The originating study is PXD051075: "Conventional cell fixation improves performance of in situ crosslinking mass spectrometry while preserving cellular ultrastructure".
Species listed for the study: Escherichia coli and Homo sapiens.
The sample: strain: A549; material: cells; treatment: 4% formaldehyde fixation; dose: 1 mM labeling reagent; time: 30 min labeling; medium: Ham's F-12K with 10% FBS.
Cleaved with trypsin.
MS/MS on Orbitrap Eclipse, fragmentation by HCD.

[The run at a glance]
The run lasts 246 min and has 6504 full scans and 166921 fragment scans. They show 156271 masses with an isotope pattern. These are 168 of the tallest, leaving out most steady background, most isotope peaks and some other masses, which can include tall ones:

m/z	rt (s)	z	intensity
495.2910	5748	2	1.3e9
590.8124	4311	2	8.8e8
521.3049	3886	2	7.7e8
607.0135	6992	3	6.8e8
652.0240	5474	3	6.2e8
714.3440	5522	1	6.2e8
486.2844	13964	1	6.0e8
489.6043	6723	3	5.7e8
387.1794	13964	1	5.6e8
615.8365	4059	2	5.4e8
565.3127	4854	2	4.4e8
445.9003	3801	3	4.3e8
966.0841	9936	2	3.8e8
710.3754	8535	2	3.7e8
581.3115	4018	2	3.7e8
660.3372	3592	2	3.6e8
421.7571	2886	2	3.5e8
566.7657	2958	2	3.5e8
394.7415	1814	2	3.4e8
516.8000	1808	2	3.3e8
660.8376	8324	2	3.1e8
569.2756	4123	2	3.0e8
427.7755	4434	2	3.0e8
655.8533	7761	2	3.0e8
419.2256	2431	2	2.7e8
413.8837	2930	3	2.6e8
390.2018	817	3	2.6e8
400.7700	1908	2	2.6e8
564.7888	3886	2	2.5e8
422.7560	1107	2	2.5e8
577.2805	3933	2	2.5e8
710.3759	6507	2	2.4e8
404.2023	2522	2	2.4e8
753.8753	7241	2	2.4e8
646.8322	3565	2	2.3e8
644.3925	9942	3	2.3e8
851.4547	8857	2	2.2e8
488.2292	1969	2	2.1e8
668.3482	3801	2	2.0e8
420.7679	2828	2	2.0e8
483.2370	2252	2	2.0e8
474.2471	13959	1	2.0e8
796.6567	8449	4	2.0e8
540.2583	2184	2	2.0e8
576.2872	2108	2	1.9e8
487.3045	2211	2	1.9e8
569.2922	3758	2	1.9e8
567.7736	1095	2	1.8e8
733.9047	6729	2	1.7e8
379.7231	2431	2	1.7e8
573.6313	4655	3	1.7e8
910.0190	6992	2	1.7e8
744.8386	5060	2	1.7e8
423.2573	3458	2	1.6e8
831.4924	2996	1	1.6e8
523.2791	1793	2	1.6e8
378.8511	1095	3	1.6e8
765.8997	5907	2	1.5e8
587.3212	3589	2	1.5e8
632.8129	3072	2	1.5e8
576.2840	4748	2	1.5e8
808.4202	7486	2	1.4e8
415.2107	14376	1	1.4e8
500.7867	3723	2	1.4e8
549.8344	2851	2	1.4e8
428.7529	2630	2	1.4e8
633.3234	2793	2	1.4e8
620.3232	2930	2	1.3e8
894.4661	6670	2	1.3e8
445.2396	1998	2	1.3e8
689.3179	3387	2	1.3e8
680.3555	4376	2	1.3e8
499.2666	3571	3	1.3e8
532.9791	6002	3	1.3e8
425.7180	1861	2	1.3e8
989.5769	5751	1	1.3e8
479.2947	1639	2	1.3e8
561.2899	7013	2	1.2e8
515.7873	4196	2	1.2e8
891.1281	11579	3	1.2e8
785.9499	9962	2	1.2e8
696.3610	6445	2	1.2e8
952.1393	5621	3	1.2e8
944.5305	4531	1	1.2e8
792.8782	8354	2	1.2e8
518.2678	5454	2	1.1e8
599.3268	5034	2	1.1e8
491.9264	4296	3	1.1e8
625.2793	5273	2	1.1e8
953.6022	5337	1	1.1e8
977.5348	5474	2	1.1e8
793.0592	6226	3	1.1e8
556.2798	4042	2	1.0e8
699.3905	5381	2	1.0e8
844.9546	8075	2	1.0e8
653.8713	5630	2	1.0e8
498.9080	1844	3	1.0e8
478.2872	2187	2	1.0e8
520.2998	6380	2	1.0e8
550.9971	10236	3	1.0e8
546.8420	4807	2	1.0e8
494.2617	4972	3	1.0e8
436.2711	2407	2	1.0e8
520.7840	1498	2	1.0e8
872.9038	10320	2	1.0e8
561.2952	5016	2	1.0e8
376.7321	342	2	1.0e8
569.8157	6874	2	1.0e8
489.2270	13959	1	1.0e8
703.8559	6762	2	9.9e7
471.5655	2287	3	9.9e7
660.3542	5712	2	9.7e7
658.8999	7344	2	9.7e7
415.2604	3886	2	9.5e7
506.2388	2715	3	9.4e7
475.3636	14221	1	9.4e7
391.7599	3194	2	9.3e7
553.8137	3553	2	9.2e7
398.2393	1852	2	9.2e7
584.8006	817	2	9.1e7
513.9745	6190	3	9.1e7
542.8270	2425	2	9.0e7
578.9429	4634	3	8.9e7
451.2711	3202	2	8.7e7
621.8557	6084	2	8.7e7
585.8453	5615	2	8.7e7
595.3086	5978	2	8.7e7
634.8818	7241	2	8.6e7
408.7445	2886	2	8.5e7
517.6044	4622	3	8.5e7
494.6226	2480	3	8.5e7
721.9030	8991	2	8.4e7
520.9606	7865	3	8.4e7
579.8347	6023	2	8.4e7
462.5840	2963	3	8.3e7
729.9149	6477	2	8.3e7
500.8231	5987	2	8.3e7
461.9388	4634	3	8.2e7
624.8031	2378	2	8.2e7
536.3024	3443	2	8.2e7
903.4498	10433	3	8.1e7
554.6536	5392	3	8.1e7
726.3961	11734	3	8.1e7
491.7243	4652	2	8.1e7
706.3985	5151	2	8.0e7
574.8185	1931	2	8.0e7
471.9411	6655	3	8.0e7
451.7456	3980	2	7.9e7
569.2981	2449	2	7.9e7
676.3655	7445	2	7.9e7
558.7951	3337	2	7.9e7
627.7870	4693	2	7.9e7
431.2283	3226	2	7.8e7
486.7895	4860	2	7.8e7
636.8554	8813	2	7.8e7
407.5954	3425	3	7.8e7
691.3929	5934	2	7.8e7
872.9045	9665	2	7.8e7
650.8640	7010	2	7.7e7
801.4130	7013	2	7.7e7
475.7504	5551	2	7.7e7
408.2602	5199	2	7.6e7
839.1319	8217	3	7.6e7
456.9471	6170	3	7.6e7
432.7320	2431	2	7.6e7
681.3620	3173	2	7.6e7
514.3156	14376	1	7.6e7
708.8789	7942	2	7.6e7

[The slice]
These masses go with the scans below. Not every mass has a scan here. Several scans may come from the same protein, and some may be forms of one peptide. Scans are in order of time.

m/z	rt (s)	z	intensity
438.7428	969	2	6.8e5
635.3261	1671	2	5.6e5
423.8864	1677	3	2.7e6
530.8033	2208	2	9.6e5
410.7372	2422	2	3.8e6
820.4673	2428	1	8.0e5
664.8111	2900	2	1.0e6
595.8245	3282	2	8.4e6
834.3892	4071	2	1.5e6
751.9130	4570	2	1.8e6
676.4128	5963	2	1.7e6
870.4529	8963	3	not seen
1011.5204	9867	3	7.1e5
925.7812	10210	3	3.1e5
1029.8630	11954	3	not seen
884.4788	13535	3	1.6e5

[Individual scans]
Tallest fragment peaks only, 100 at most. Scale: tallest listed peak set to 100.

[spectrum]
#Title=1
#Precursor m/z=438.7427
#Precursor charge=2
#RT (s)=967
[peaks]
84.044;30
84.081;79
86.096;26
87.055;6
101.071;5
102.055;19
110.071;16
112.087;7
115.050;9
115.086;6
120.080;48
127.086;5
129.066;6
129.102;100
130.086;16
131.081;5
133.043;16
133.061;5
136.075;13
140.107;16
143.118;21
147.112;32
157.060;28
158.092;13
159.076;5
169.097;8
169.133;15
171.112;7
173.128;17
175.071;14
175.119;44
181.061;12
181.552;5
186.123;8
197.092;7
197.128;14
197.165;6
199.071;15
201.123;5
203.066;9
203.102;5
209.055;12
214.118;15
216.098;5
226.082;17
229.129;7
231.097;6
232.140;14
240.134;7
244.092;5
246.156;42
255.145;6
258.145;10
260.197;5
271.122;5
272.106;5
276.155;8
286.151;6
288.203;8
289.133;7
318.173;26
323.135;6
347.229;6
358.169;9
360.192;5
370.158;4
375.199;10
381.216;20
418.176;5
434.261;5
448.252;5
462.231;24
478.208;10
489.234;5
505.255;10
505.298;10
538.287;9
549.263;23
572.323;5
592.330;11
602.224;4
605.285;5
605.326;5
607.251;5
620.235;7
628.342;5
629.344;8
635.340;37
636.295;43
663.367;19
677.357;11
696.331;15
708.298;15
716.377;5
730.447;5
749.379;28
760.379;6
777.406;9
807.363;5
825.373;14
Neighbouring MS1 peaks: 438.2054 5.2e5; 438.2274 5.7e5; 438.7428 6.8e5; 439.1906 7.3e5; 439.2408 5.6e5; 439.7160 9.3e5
Peak assignments:
ion	m/z
immonium K-NH3	84.081
immonium L/I	86.096
immonium N	87.055
y1-H2O	129.102
y1-NH3	130.086
y1	147.112
a2	186.123
b2-NH3	197.092
b2	214.118
y2	260.197
y3	347.229
y4	434.261
y5	505.298
y6	592.330
y7	663.367
y8-NH3	760.379
y8	777.406
Suggested sequence: VNASASSLK
ID confidence: very likely
From: Fascin (FSCN1, Q16658)
Probably mixed in: SDC[Carbamidomethyl]KEFSSEAR, charge 3, m/z 439.19; its peaks: y1 175.119, b2 203.066, y2 246.156, y3 375.199, y4 462.231, y5 549.263, b5 620.235, y6 696.331, y7 825.373

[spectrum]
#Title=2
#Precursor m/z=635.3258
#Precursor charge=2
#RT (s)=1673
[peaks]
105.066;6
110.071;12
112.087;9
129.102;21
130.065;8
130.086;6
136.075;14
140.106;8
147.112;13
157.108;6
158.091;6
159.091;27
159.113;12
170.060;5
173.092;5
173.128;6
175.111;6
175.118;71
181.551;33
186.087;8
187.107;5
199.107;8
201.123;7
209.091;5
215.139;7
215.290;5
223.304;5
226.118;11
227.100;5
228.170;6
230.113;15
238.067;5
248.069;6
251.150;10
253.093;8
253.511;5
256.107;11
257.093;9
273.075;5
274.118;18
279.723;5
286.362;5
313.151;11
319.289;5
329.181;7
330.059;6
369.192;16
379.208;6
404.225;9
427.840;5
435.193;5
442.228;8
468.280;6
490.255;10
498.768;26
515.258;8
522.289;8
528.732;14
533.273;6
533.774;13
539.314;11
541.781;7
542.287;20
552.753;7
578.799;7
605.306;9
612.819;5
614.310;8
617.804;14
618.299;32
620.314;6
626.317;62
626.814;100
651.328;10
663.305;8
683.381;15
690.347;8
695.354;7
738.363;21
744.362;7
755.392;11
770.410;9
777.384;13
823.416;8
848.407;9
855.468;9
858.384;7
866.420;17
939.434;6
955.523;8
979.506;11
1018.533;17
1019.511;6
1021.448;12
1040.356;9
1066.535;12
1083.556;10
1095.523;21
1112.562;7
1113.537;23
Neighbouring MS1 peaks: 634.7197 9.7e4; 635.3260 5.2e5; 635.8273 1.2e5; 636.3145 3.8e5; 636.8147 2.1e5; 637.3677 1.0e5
Peak assignments:
ion	m/z
immonium H	110.071
immonium R-NH3	112.087
y1-H2O	157.108
y1-NH3	158.091
immonium W	159.091
int. SL-CO	173.128
y1	175.118
int. SL	201.123
b2-H2O	256.107
b2	274.118
int. SLQ	329.181
b3-H2O	369.192
y7(2+)	442.228
y3	468.280
y8-NH3(2+)	490.255
y8(2+)	498.768
b4	515.258
y4-NH3	522.289
y9-H2O(2+)	533.273
y9-NH3(2+)	533.774
y4	539.314
y9(2+)	542.287
precursor-H2O(2+)	626.317
precursor-NH3(2+)	626.814
y5-NH3	651.328
y6-NH3	738.363
y6	755.392
y7-NH3	866.420
b8	939.434
y8-NH3	979.506
y9-NH3	1066.535
y9	1083.556
b9	1095.523
Suggested sequence: WSLQSEAHRR
ID confidence: near certain
From: Fascin (FSCN1, Q16658)

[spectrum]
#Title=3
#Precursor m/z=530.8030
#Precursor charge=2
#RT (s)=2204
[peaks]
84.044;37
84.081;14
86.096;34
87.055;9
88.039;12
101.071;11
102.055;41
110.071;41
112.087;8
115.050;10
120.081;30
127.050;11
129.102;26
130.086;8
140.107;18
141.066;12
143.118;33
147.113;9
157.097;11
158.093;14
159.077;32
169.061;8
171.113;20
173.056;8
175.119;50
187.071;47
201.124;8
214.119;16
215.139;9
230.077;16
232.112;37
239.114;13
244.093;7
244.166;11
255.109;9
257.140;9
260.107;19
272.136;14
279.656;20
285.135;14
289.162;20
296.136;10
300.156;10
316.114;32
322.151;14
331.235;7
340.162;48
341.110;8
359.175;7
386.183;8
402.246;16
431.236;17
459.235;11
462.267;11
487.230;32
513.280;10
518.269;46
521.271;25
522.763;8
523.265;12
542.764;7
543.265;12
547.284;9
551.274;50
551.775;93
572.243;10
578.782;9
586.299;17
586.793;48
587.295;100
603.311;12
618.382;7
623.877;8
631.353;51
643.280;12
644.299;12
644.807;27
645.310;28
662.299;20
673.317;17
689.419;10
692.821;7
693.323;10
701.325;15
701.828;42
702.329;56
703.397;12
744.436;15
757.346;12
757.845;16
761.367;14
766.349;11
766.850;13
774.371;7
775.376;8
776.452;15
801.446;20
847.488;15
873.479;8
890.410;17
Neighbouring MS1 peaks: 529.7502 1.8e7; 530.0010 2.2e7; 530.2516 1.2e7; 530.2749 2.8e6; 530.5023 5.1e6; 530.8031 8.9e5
Peak assignments:
ion	m/z
immonium K-NH3	84.081
immonium L/I	86.096
immonium N	87.055
y1-H2O	129.102
y1-NH3	130.086
y1	147.113
b2	214.119
y2	331.235
y5	618.382
y6	689.419
y7	776.452
y8	847.488
Suggested sequence: VNASASSLK[Propionyl]K
ID confidence: toss-up
From: Fascin (FSCN1, Q16658), if the peptide is right

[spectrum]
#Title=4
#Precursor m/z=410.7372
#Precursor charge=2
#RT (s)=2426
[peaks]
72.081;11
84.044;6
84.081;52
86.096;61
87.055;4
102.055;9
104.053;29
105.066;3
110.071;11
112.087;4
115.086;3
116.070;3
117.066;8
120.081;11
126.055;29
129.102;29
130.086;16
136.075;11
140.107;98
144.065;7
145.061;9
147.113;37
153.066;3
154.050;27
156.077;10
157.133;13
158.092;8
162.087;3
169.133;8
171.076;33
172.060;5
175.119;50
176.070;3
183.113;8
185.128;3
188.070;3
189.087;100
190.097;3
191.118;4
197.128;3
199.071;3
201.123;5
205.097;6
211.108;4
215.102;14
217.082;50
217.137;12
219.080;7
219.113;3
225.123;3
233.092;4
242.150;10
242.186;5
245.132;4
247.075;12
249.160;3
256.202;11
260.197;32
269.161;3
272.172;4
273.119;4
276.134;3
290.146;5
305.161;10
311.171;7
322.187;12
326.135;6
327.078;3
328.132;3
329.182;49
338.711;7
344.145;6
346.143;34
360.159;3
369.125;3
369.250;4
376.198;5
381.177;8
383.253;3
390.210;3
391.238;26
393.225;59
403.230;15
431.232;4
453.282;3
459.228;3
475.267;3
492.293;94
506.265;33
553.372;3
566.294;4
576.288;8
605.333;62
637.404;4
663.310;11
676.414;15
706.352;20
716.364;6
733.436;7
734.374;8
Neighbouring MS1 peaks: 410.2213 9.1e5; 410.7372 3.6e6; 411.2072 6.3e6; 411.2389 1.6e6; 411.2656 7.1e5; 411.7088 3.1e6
Peak assignments:
ion	m/z
immonium V	72.081
immonium R-NH3	112.087
a2	117.066
immonium F	120.081
b2	145.061
y1-NH3	158.092
y1	175.119
y2-NH3	305.161
b3-H2O	311.171
y2	322.187
b3	329.182
y5(2+)	338.711
y3-NH3	376.198
y3	393.225
y4-NH3	475.267
y4	492.293
y5	676.414
y6	733.436
Suggested sequence: SGK[Propionyl]VAFR
ID confidence: very likely
From: Fascin (FSCN1, Q16658)

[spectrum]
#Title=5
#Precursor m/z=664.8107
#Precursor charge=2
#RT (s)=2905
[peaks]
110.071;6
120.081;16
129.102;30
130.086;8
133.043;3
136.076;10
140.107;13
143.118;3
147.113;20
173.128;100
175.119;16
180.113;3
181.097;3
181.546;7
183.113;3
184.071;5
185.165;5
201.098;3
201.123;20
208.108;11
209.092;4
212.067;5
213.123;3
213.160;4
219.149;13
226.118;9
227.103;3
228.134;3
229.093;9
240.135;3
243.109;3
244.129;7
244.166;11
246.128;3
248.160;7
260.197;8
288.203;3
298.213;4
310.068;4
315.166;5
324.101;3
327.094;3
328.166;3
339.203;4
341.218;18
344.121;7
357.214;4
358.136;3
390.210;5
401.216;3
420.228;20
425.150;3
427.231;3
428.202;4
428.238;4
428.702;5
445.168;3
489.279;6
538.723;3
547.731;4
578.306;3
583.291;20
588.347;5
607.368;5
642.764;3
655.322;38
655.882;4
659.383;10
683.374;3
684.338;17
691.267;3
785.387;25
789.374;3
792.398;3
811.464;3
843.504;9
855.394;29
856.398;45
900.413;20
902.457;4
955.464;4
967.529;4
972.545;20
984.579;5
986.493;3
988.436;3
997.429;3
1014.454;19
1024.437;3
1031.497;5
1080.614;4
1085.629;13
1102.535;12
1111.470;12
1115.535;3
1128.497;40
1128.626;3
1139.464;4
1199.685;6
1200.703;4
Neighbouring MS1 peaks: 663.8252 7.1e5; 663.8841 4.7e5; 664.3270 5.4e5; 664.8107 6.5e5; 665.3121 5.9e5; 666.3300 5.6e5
Peak assignments:
ion	m/z
y1-H2O	129.102
y1-NH3	130.086
immonium C(cam)	133.043
immonium Y	136.076
y1	147.113
a2	173.128
b2-H2O	183.113
b2	201.123
y2	260.197
b3	315.166
int. NND	344.121
y3	420.228
int. TYC[Carbamidomethyl]	425.150
int. NNDT	445.168
y4	583.291
y5	684.338
y6	785.387
y7	900.413
y8-NH3	997.429
y8	1014.454
y9-NH3	1111.470
y9	1128.497
Suggested sequence: SINNDTTYC[Carbamidomethyl]IK
ID confidence: near certain
From: Endoribonuclease LACTB2 (LACTB2, Q53H82)

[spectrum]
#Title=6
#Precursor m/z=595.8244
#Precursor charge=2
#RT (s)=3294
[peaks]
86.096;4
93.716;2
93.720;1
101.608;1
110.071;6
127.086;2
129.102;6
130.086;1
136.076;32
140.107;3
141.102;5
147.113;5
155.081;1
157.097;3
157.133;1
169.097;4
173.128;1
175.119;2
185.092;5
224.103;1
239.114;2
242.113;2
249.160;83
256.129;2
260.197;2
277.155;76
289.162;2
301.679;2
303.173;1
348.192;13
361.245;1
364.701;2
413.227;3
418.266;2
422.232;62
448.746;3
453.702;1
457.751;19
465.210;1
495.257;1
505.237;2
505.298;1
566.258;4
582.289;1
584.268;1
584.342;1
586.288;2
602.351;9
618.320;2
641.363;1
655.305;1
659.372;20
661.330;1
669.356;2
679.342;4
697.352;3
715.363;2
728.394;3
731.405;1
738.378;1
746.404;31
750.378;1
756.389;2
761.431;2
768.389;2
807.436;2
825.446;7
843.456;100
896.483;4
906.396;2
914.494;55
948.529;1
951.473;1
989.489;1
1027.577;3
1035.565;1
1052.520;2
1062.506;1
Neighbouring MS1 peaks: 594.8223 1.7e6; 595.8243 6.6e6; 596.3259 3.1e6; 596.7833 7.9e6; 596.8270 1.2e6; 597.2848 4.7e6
Peak assignments:
ion	m/z
immonium L/I	86.096
int. GP-CO	127.086
y1-H2O	129.102
y1-NH3	130.086
immonium Y	136.076
int. AP-CO	141.102
y1	147.113
int. GP	155.081
int. PS-CO	157.097
int. AP	169.097
int. PS	185.092
int. PSG-H2O	224.103
int. PSG	242.113
a2	249.160
int. APS	256.129
y2	260.197
b2	277.155
y6(2+)	301.679
b3	348.192
y3	361.245
y8-H2O(2+)	364.701
y9-H2O(2+)	413.227
y4	418.266
y9(2+)	422.232
y10-H2O(2+)	448.746
y10(2+)	457.751
y5	505.298
y6-H2O	584.342
y6	602.351
y7-H2O	641.363
y7	659.372
y8-H2O	728.394
y8	746.404
y9-H2O	825.446
y9	843.456
y10-H2O	896.483
y10	914.494
y11	1027.577
Suggested sequence: YLAPSGPSGTLK
ID confidence: near certain
From: Fascin (FSCN1, Q16658)
Probably mixed in: VTEELLTDNR, charge 2, m/z 595.31; its peaks: y1 175.119, y2 289.162, y4 505.237, y5 618.320, y6 731.405, y8 989.489

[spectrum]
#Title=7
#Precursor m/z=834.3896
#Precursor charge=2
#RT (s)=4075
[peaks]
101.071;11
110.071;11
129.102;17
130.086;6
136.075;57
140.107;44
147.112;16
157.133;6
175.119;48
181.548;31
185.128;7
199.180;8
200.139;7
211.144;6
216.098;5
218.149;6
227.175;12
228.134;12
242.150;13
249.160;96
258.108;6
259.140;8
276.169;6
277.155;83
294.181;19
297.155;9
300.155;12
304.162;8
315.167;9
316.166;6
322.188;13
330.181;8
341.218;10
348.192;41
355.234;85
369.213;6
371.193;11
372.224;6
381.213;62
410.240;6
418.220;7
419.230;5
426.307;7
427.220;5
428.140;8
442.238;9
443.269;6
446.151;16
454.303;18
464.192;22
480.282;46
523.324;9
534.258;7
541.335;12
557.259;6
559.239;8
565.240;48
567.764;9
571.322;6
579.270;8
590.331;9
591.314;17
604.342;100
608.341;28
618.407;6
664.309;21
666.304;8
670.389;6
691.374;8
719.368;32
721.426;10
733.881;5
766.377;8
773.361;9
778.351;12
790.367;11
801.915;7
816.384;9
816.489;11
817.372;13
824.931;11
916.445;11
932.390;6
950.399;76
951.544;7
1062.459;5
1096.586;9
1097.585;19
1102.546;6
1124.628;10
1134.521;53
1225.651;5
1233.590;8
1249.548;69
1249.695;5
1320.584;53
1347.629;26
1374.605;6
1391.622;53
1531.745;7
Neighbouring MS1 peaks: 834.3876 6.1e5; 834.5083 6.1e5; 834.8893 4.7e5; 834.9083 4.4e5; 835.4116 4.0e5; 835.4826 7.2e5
Peak assignments:
ion	m/z
immonium Y	136.075
int. LA-CO	157.133
y1	175.119
int. LA	185.128
a2	249.160
int. AAD	258.108
b2	277.155
int. NVT-H2O	297.155
int. DK[Propionyl]	300.155
y2	304.162
int. NVT	315.167
b3-H2O	330.181
b3	348.192
int. ADK[Propionyl]	371.193
b4	419.230
y3	464.192
b5	534.258
y4	565.240
y9(2+)	567.764
y5	664.309
y6	778.351
b7-NH3	816.384
y8-H2O	932.390
y8	950.399
y9	1134.521
y10	1249.548
y11	1320.584
y12-NH3	1374.605
y12	1391.622
Suggested sequence: YLAADK[Propionyl]DGNVTC[Carbamidomethyl]ER
ID confidence: very likely
From: Fascin (FSCN1, Q16658)

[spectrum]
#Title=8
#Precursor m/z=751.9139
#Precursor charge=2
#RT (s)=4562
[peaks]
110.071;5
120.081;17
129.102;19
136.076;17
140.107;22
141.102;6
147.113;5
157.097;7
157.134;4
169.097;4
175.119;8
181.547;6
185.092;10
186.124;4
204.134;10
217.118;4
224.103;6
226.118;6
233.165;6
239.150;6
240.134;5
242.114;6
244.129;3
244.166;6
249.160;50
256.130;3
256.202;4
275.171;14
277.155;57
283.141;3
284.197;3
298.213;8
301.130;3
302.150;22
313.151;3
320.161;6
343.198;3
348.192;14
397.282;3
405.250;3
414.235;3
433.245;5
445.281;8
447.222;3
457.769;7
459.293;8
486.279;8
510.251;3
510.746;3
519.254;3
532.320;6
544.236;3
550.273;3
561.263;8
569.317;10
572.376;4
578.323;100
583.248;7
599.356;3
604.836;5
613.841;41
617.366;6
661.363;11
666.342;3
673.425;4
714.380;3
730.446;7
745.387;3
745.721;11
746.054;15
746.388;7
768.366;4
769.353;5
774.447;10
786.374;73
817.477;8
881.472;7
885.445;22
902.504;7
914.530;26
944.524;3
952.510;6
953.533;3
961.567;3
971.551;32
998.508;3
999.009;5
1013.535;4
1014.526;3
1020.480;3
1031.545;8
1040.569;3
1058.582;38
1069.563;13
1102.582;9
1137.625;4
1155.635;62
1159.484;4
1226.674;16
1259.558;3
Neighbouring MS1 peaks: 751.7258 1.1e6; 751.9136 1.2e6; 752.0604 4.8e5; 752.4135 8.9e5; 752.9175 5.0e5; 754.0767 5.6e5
Compared with scan 6, this peptide measures about 312.18 Da heavier. Shared peaks include scan 6's b2, b3 and y1. Moved by the same mass: scan 6's y2 to 572.376 (y5 here), y3 to 673.425 (y6 here), y4 to 730.446 (y7 here), y5 to 817.477 (y8 here), y6 to 914.530 (y9 here).
Peak assignments:
ion	m/z
y1-H2O	129.102
immonium Y	136.076
int. AP-CO	141.102
y1	147.113
int. PS-CO	157.097
int. AP	169.097
int. PS	185.092
y2-H2O	186.124
y2	204.134
int. PSG-H2O	224.103
int. PSG	242.114
a2	249.160
int. APS	256.130
y3	275.171
b2	277.155
int. LK[Propionyl]	298.213
int. APSG	313.151
b3	348.192
y9(2+)	457.769
y4	459.293
y10(2+)	486.279
y12-H2O(2+)	569.317
y5	572.376
y12(2+)	578.323
y13-H2O(2+)	604.836
y13(2+)	613.841
y6	673.425
y7	730.446
y8	817.477
y9	914.530
y10-H2O	953.533
y10	971.551
y11-H2O	1040.569
y11	1058.582
y12-H2O	1137.625
y12	1155.635
y13	1226.674
Suggested sequence: YLAPSGPSGTLK[Propionyl]AGK
ID confidence: very likely
From: Fascin (FSCN1, Q16658)

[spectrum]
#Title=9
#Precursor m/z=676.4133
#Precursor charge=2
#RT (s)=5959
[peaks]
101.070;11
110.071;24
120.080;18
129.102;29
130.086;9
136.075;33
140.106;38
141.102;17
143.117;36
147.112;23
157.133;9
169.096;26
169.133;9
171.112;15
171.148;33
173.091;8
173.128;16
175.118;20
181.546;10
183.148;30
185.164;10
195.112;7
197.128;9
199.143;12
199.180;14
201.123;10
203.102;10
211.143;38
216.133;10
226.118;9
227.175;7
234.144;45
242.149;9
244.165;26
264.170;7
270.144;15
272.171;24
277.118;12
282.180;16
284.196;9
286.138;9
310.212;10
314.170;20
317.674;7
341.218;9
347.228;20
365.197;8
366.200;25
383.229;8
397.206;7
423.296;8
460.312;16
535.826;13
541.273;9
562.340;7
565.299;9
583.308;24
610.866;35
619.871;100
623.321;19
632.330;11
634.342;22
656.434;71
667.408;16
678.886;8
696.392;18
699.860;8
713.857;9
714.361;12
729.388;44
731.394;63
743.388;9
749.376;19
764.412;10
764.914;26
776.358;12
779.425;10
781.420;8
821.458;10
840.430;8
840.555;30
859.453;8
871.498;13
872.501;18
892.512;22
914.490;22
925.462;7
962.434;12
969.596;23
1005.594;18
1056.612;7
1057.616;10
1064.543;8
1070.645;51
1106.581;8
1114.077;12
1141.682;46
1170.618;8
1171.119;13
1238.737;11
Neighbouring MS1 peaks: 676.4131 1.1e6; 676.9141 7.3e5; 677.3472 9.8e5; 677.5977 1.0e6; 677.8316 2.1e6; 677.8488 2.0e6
Peak assignments:
ion	m/z
y1-H2O	129.102
y1-NH3	130.086
y1	147.112
a2	183.148
b2	211.143
y2-H2O	216.133
y2	234.144
b3-H2O	264.170
int. PAT	270.144
b3	282.180
int. PVL	310.212
y3	347.228
b4	383.229
int. PVLL	423.296
y4	460.312
y9(2+)	535.826
y10-H2O(2+)	562.340
int. PATEK[Propionyl]	583.308
y11-H2O(2+)	610.866
y11(2+)	619.871
y6	656.434
precursor-H2O(2+)	667.408
b6	696.392
y7	840.555
b8	892.512
y8	969.596
b9	1005.594
y9	1070.645
y10	1141.682
y11	1238.737
Suggested sequence: LPATEK[Propionyl]PVLLSK
ID confidence: very likely
From: Hypoxia up-regulated protein 1 (HYOU1, Q9Y4L1)

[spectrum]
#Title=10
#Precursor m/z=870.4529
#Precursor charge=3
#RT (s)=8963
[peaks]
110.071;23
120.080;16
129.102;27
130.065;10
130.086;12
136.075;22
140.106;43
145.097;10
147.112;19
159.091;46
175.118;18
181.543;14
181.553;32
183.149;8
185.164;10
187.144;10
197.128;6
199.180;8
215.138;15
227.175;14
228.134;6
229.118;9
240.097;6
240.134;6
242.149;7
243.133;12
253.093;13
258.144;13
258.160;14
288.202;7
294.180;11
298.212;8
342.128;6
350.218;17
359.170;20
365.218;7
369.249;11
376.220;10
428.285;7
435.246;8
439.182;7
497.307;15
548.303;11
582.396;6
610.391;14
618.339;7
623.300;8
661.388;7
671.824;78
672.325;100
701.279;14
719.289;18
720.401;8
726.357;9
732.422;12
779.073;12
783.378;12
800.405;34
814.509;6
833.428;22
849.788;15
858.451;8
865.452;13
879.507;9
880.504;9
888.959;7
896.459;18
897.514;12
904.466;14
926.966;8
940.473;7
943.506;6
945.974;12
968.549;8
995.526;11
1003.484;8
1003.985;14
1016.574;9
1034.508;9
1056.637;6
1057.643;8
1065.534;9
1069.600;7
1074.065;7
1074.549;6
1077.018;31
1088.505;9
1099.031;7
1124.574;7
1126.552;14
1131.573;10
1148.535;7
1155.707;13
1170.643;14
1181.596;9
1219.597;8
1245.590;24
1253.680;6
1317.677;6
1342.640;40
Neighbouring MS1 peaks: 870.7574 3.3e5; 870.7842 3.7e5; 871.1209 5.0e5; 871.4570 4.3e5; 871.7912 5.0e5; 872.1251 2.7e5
Peak assignments:
ion	m/z
immonium W	159.091
y1	175.118
int. AAV	242.149
y2	288.202
int. PDE	342.128
b2	369.249
int. PPDE	439.182
b3	497.307
a4	582.396
b4	610.391
y5	618.339
y12(2+)	623.300
y13(2+)	671.824
y13(2+) 13C	672.325
y8	833.428
b6-H2O	879.507
b6-H2O 13C	880.504
b14(2+)	888.959
b6	897.514
y9	904.466
y11	1148.535
y12	1245.590
y13	1342.640
Suggested sequence: K[Propionyl]K[Propionyl]QIWTLEQPPDEAGSAAVC[Carbamidomethyl]LR
ID confidence: very likely
From: Fascin (FSCN1, Q16658)

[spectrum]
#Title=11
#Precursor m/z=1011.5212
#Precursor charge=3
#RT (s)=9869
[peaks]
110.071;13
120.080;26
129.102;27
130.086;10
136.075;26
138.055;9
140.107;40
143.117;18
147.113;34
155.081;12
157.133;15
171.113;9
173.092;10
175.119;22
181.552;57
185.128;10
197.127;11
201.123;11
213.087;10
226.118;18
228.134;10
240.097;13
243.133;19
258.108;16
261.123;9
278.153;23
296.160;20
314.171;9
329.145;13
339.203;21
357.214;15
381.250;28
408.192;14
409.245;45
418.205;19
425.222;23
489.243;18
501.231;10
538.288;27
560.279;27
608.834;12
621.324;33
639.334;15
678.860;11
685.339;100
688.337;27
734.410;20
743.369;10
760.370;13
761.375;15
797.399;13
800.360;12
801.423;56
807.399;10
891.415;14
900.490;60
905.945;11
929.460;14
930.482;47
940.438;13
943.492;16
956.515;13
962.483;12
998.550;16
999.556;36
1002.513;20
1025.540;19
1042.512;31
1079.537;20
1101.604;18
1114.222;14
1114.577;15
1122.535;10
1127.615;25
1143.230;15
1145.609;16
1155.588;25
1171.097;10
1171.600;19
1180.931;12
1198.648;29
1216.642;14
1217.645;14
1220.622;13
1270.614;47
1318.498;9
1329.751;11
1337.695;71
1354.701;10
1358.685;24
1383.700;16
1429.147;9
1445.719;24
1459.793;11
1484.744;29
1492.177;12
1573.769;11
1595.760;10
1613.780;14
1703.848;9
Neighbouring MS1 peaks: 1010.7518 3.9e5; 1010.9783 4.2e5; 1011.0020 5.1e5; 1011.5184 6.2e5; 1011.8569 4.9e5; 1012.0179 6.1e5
Peak assignments:
ion	m/z
immonium F	120.080
b2-H2O	155.081
b2	173.092
y1	175.119
int. ALE-H2O	296.160
int. ALE	314.171
b3-H2O	339.203
b3	357.214
y3	418.205
y4	489.243
y5	560.279
b11(2+)	608.834
y6	688.337
y7	801.423
y8	900.490
b9	998.550
y9	999.556
y10	1127.615
b10	1145.609
y11	1198.648
b11	1216.642
b11 13C	1217.645
b12	1329.751
y12	1358.685
y13	1445.719
y14	1573.769
Suggested sequence: ATK[Propionyl]VGKDELFALEQSC[Carbamidomethyl]AQVVLQAANER as its M+1 isotope
ID confidence: very likely
From: Fascin (FSCN1, Q16658)

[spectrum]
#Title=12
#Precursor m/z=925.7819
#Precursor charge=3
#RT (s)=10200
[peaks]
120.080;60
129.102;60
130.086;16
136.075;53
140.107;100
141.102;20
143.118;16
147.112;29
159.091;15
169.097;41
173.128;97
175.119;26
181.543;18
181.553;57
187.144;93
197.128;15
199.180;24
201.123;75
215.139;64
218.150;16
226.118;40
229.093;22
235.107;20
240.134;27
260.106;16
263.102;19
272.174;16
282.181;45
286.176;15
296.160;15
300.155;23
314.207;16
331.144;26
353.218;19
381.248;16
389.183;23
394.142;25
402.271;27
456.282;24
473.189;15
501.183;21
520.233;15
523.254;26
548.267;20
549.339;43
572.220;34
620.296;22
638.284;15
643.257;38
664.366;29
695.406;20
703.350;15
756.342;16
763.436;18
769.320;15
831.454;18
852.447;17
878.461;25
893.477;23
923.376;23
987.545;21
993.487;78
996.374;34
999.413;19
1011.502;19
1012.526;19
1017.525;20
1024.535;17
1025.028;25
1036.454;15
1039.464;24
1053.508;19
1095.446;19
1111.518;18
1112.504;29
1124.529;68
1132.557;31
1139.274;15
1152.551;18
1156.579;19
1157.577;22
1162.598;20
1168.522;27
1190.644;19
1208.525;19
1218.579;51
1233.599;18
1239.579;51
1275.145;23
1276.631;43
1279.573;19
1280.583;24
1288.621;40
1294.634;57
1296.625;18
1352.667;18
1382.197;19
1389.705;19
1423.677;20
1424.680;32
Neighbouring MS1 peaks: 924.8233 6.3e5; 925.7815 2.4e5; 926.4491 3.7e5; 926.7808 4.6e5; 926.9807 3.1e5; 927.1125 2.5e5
Peak assignments:
ion	m/z
immonium F	120.080
y1-H2O	129.102
y1-NH3	130.086
y1	147.112
a2	173.128
b2	201.123
y2	218.150
int. IEG	300.155
b3	314.207
int. MAQ	331.144
y3	402.271
y4	549.339
b12(2+)	620.296
y5	664.366
y6	763.436
y7	878.461
y8	993.487
b11	1111.518
y9	1124.529
b12	1239.579
y11-H2O	1276.631
y11	1294.634
b13	1352.667
y12	1423.677
y12 13C	1424.680
Suggested sequence: TVLSANADHMAQIEGLMDDVDFK[Propionyl]AK
ID confidence: very likely
From: Hypoxia up-regulated protein 1 (HYOU1, Q9Y4L1)

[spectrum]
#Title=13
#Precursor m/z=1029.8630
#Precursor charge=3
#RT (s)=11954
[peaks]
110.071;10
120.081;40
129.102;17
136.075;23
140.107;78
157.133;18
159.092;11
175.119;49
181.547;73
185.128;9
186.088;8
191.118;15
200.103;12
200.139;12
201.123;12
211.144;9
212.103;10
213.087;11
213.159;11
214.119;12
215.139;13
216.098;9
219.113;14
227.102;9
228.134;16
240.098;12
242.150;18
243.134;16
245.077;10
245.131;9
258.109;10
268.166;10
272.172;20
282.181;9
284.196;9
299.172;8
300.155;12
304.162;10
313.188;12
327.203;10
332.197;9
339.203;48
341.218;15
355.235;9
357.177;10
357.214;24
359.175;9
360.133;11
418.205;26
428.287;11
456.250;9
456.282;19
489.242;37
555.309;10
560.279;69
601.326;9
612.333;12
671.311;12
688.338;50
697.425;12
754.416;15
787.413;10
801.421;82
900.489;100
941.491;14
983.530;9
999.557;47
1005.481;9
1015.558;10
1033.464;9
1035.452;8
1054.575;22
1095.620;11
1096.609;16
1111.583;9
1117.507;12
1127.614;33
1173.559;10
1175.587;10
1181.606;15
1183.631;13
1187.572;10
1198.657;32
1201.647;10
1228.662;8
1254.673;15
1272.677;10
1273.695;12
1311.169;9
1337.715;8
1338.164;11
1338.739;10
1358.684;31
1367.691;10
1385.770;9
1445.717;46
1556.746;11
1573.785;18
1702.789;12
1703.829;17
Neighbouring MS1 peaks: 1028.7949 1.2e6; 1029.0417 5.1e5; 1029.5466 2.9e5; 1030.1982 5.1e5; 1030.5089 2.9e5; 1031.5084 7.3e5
Peak assignments:
ion	m/z
immonium F	120.081
int. AL-CO	157.133
y1	175.119
int. AL	185.128
int. AN	186.088
int. FA-CO	191.118
int. AQ	200.103
int. QV-CO	200.139
int. VL	213.159
int. EL-CO	215.139
int. QS	216.098
int. FA	219.113
int. QV	228.134
int. EQ-H2O	240.098
int. GK[Propionyl]	242.150
int. EL	243.134
int. DE	245.077
int. EQ	258.109
int. K[Propionyl]V	284.196
int. AQV	299.172
int. K[Propionyl]D	300.155
y2	304.162
int. LQA	313.188
int. QVV	327.203
int. LFA	332.197
b3-H2O	339.203
int. K[Propionyl]VG	341.218
int. GK[Propionyl]D	357.177
b3	357.214
int. C[Carbamidomethyl]AQ	360.133
y3	418.205
a4	428.287
b4	456.282
y4	489.242
y10-H2O(2+)	555.309
y5	560.279
b10(2+)	601.326
y6-NH3	671.311
y6	688.338
b6	697.425
y7	801.421
y8	900.489
b8	941.491
y9	999.557
b9	1054.575
y10	1127.614
b10-H2O	1183.631
y21-NH3(2+)	1187.572
y11	1198.657
b10	1201.647
b11-H2O	1254.673
b11	1272.677
y12	1358.684
b12	1385.770
y13	1445.717
y14-NH3	1556.746
y14	1573.785
Suggested sequence: ATK[Propionyl]VGK[Propionyl]DELFALEQSC[Carbamidomethyl]AQVVLQAANER
ID confidence: very likely
From: Fascin (FSCN1, Q16658)

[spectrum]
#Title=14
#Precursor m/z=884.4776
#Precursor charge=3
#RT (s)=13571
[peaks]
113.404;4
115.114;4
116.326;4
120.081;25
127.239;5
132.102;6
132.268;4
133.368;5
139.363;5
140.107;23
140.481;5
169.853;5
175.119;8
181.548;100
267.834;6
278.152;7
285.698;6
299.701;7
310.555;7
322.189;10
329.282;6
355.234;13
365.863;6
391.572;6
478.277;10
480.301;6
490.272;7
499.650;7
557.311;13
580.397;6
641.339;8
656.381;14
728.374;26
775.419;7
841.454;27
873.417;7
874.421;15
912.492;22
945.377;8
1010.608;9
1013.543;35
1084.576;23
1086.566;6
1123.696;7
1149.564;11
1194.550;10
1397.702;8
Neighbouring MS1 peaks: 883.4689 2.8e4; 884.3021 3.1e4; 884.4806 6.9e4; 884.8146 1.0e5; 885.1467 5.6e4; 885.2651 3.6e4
Peak assignments:
ion	m/z
immonium F	120.081
y1	175.119
y2	322.189
int. GLK[Propionyl]	355.234
y4	478.277
b5	557.311
y5	641.339
b6	656.381
y6	728.374
b14-H2O(2+)	775.419
y7	841.454
y8	912.492
b9	1010.608
y9	1013.543
y10	1084.576
b10	1123.696
Suggested sequence: MAGLK[Propionyl]VLQLINDNTATALSYGVFR
ID confidence: very likely
From: Hypoxia up-regulated protein 1 (HYOU1, Q9Y4L1)

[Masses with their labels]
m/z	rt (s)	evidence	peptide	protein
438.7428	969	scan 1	VNASASSLK	FSCN1
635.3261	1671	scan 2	WSLQSEAHRR	FSCN1
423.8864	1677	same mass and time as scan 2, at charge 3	WSLQSEAHRR	FSCN1
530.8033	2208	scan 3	VNASASSLK[Propionyl]K (only a guess)	FSCN1, if the peptide is right
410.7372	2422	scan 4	SGK[Propionyl]VAFR	FSCN1
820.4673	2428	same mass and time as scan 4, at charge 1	SGK[Propionyl]VAFR	FSCN1
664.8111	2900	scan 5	SINNDTTYC[Carbamidomethyl]IK	LACTB2
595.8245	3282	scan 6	YLAPSGPSGTLK	FSCN1
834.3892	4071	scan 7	YLAADK[Propionyl]DGNVTC[Carbamidomethyl]ER	FSCN1
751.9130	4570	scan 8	YLAPSGPSGTLK[Propionyl]AGK	FSCN1
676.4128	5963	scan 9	LPATEK[Propionyl]PVLLSK	HYOU1
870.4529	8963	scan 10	K[Propionyl]K[Propionyl]QIWTLEQPPDEAGSAAVC[Carbamidomethyl]LR	FSCN1
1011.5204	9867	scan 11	ATK[Propionyl]VGKDELFALEQSC[Carbamidomethyl]AQVVLQAANER as its M+1 isotope	FSCN1
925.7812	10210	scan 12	TVLSANADHMAQIEGLMDDVDFK[Propionyl]AK	HYOU1
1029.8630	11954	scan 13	ATK[Propionyl]VGK[Propionyl]DELFALEQSC[Carbamidomethyl]AQVVLQAANER	FSCN1
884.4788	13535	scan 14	MAGLK[Propionyl]VLQLINDNTATALSYGVFR	HYOU1

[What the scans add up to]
- Scans 1, 2, 4, 6, 7, 8, 10, 11 and 13: 8 peptides of Fascin (FSCN1, Q16658). These scans cover residues 33-63, 69-82, 101-110, 218-224 and 230-271 of its 493 residues. Scan 3 may belong here too.
- Scans 9, 12 and 14: 3 peptides of Hypoxia up-regulated protein 1 (HYOU1, Q9Y4L1). These scans cover residues 194-217, 318-342 and 878-889 of its 999 residues.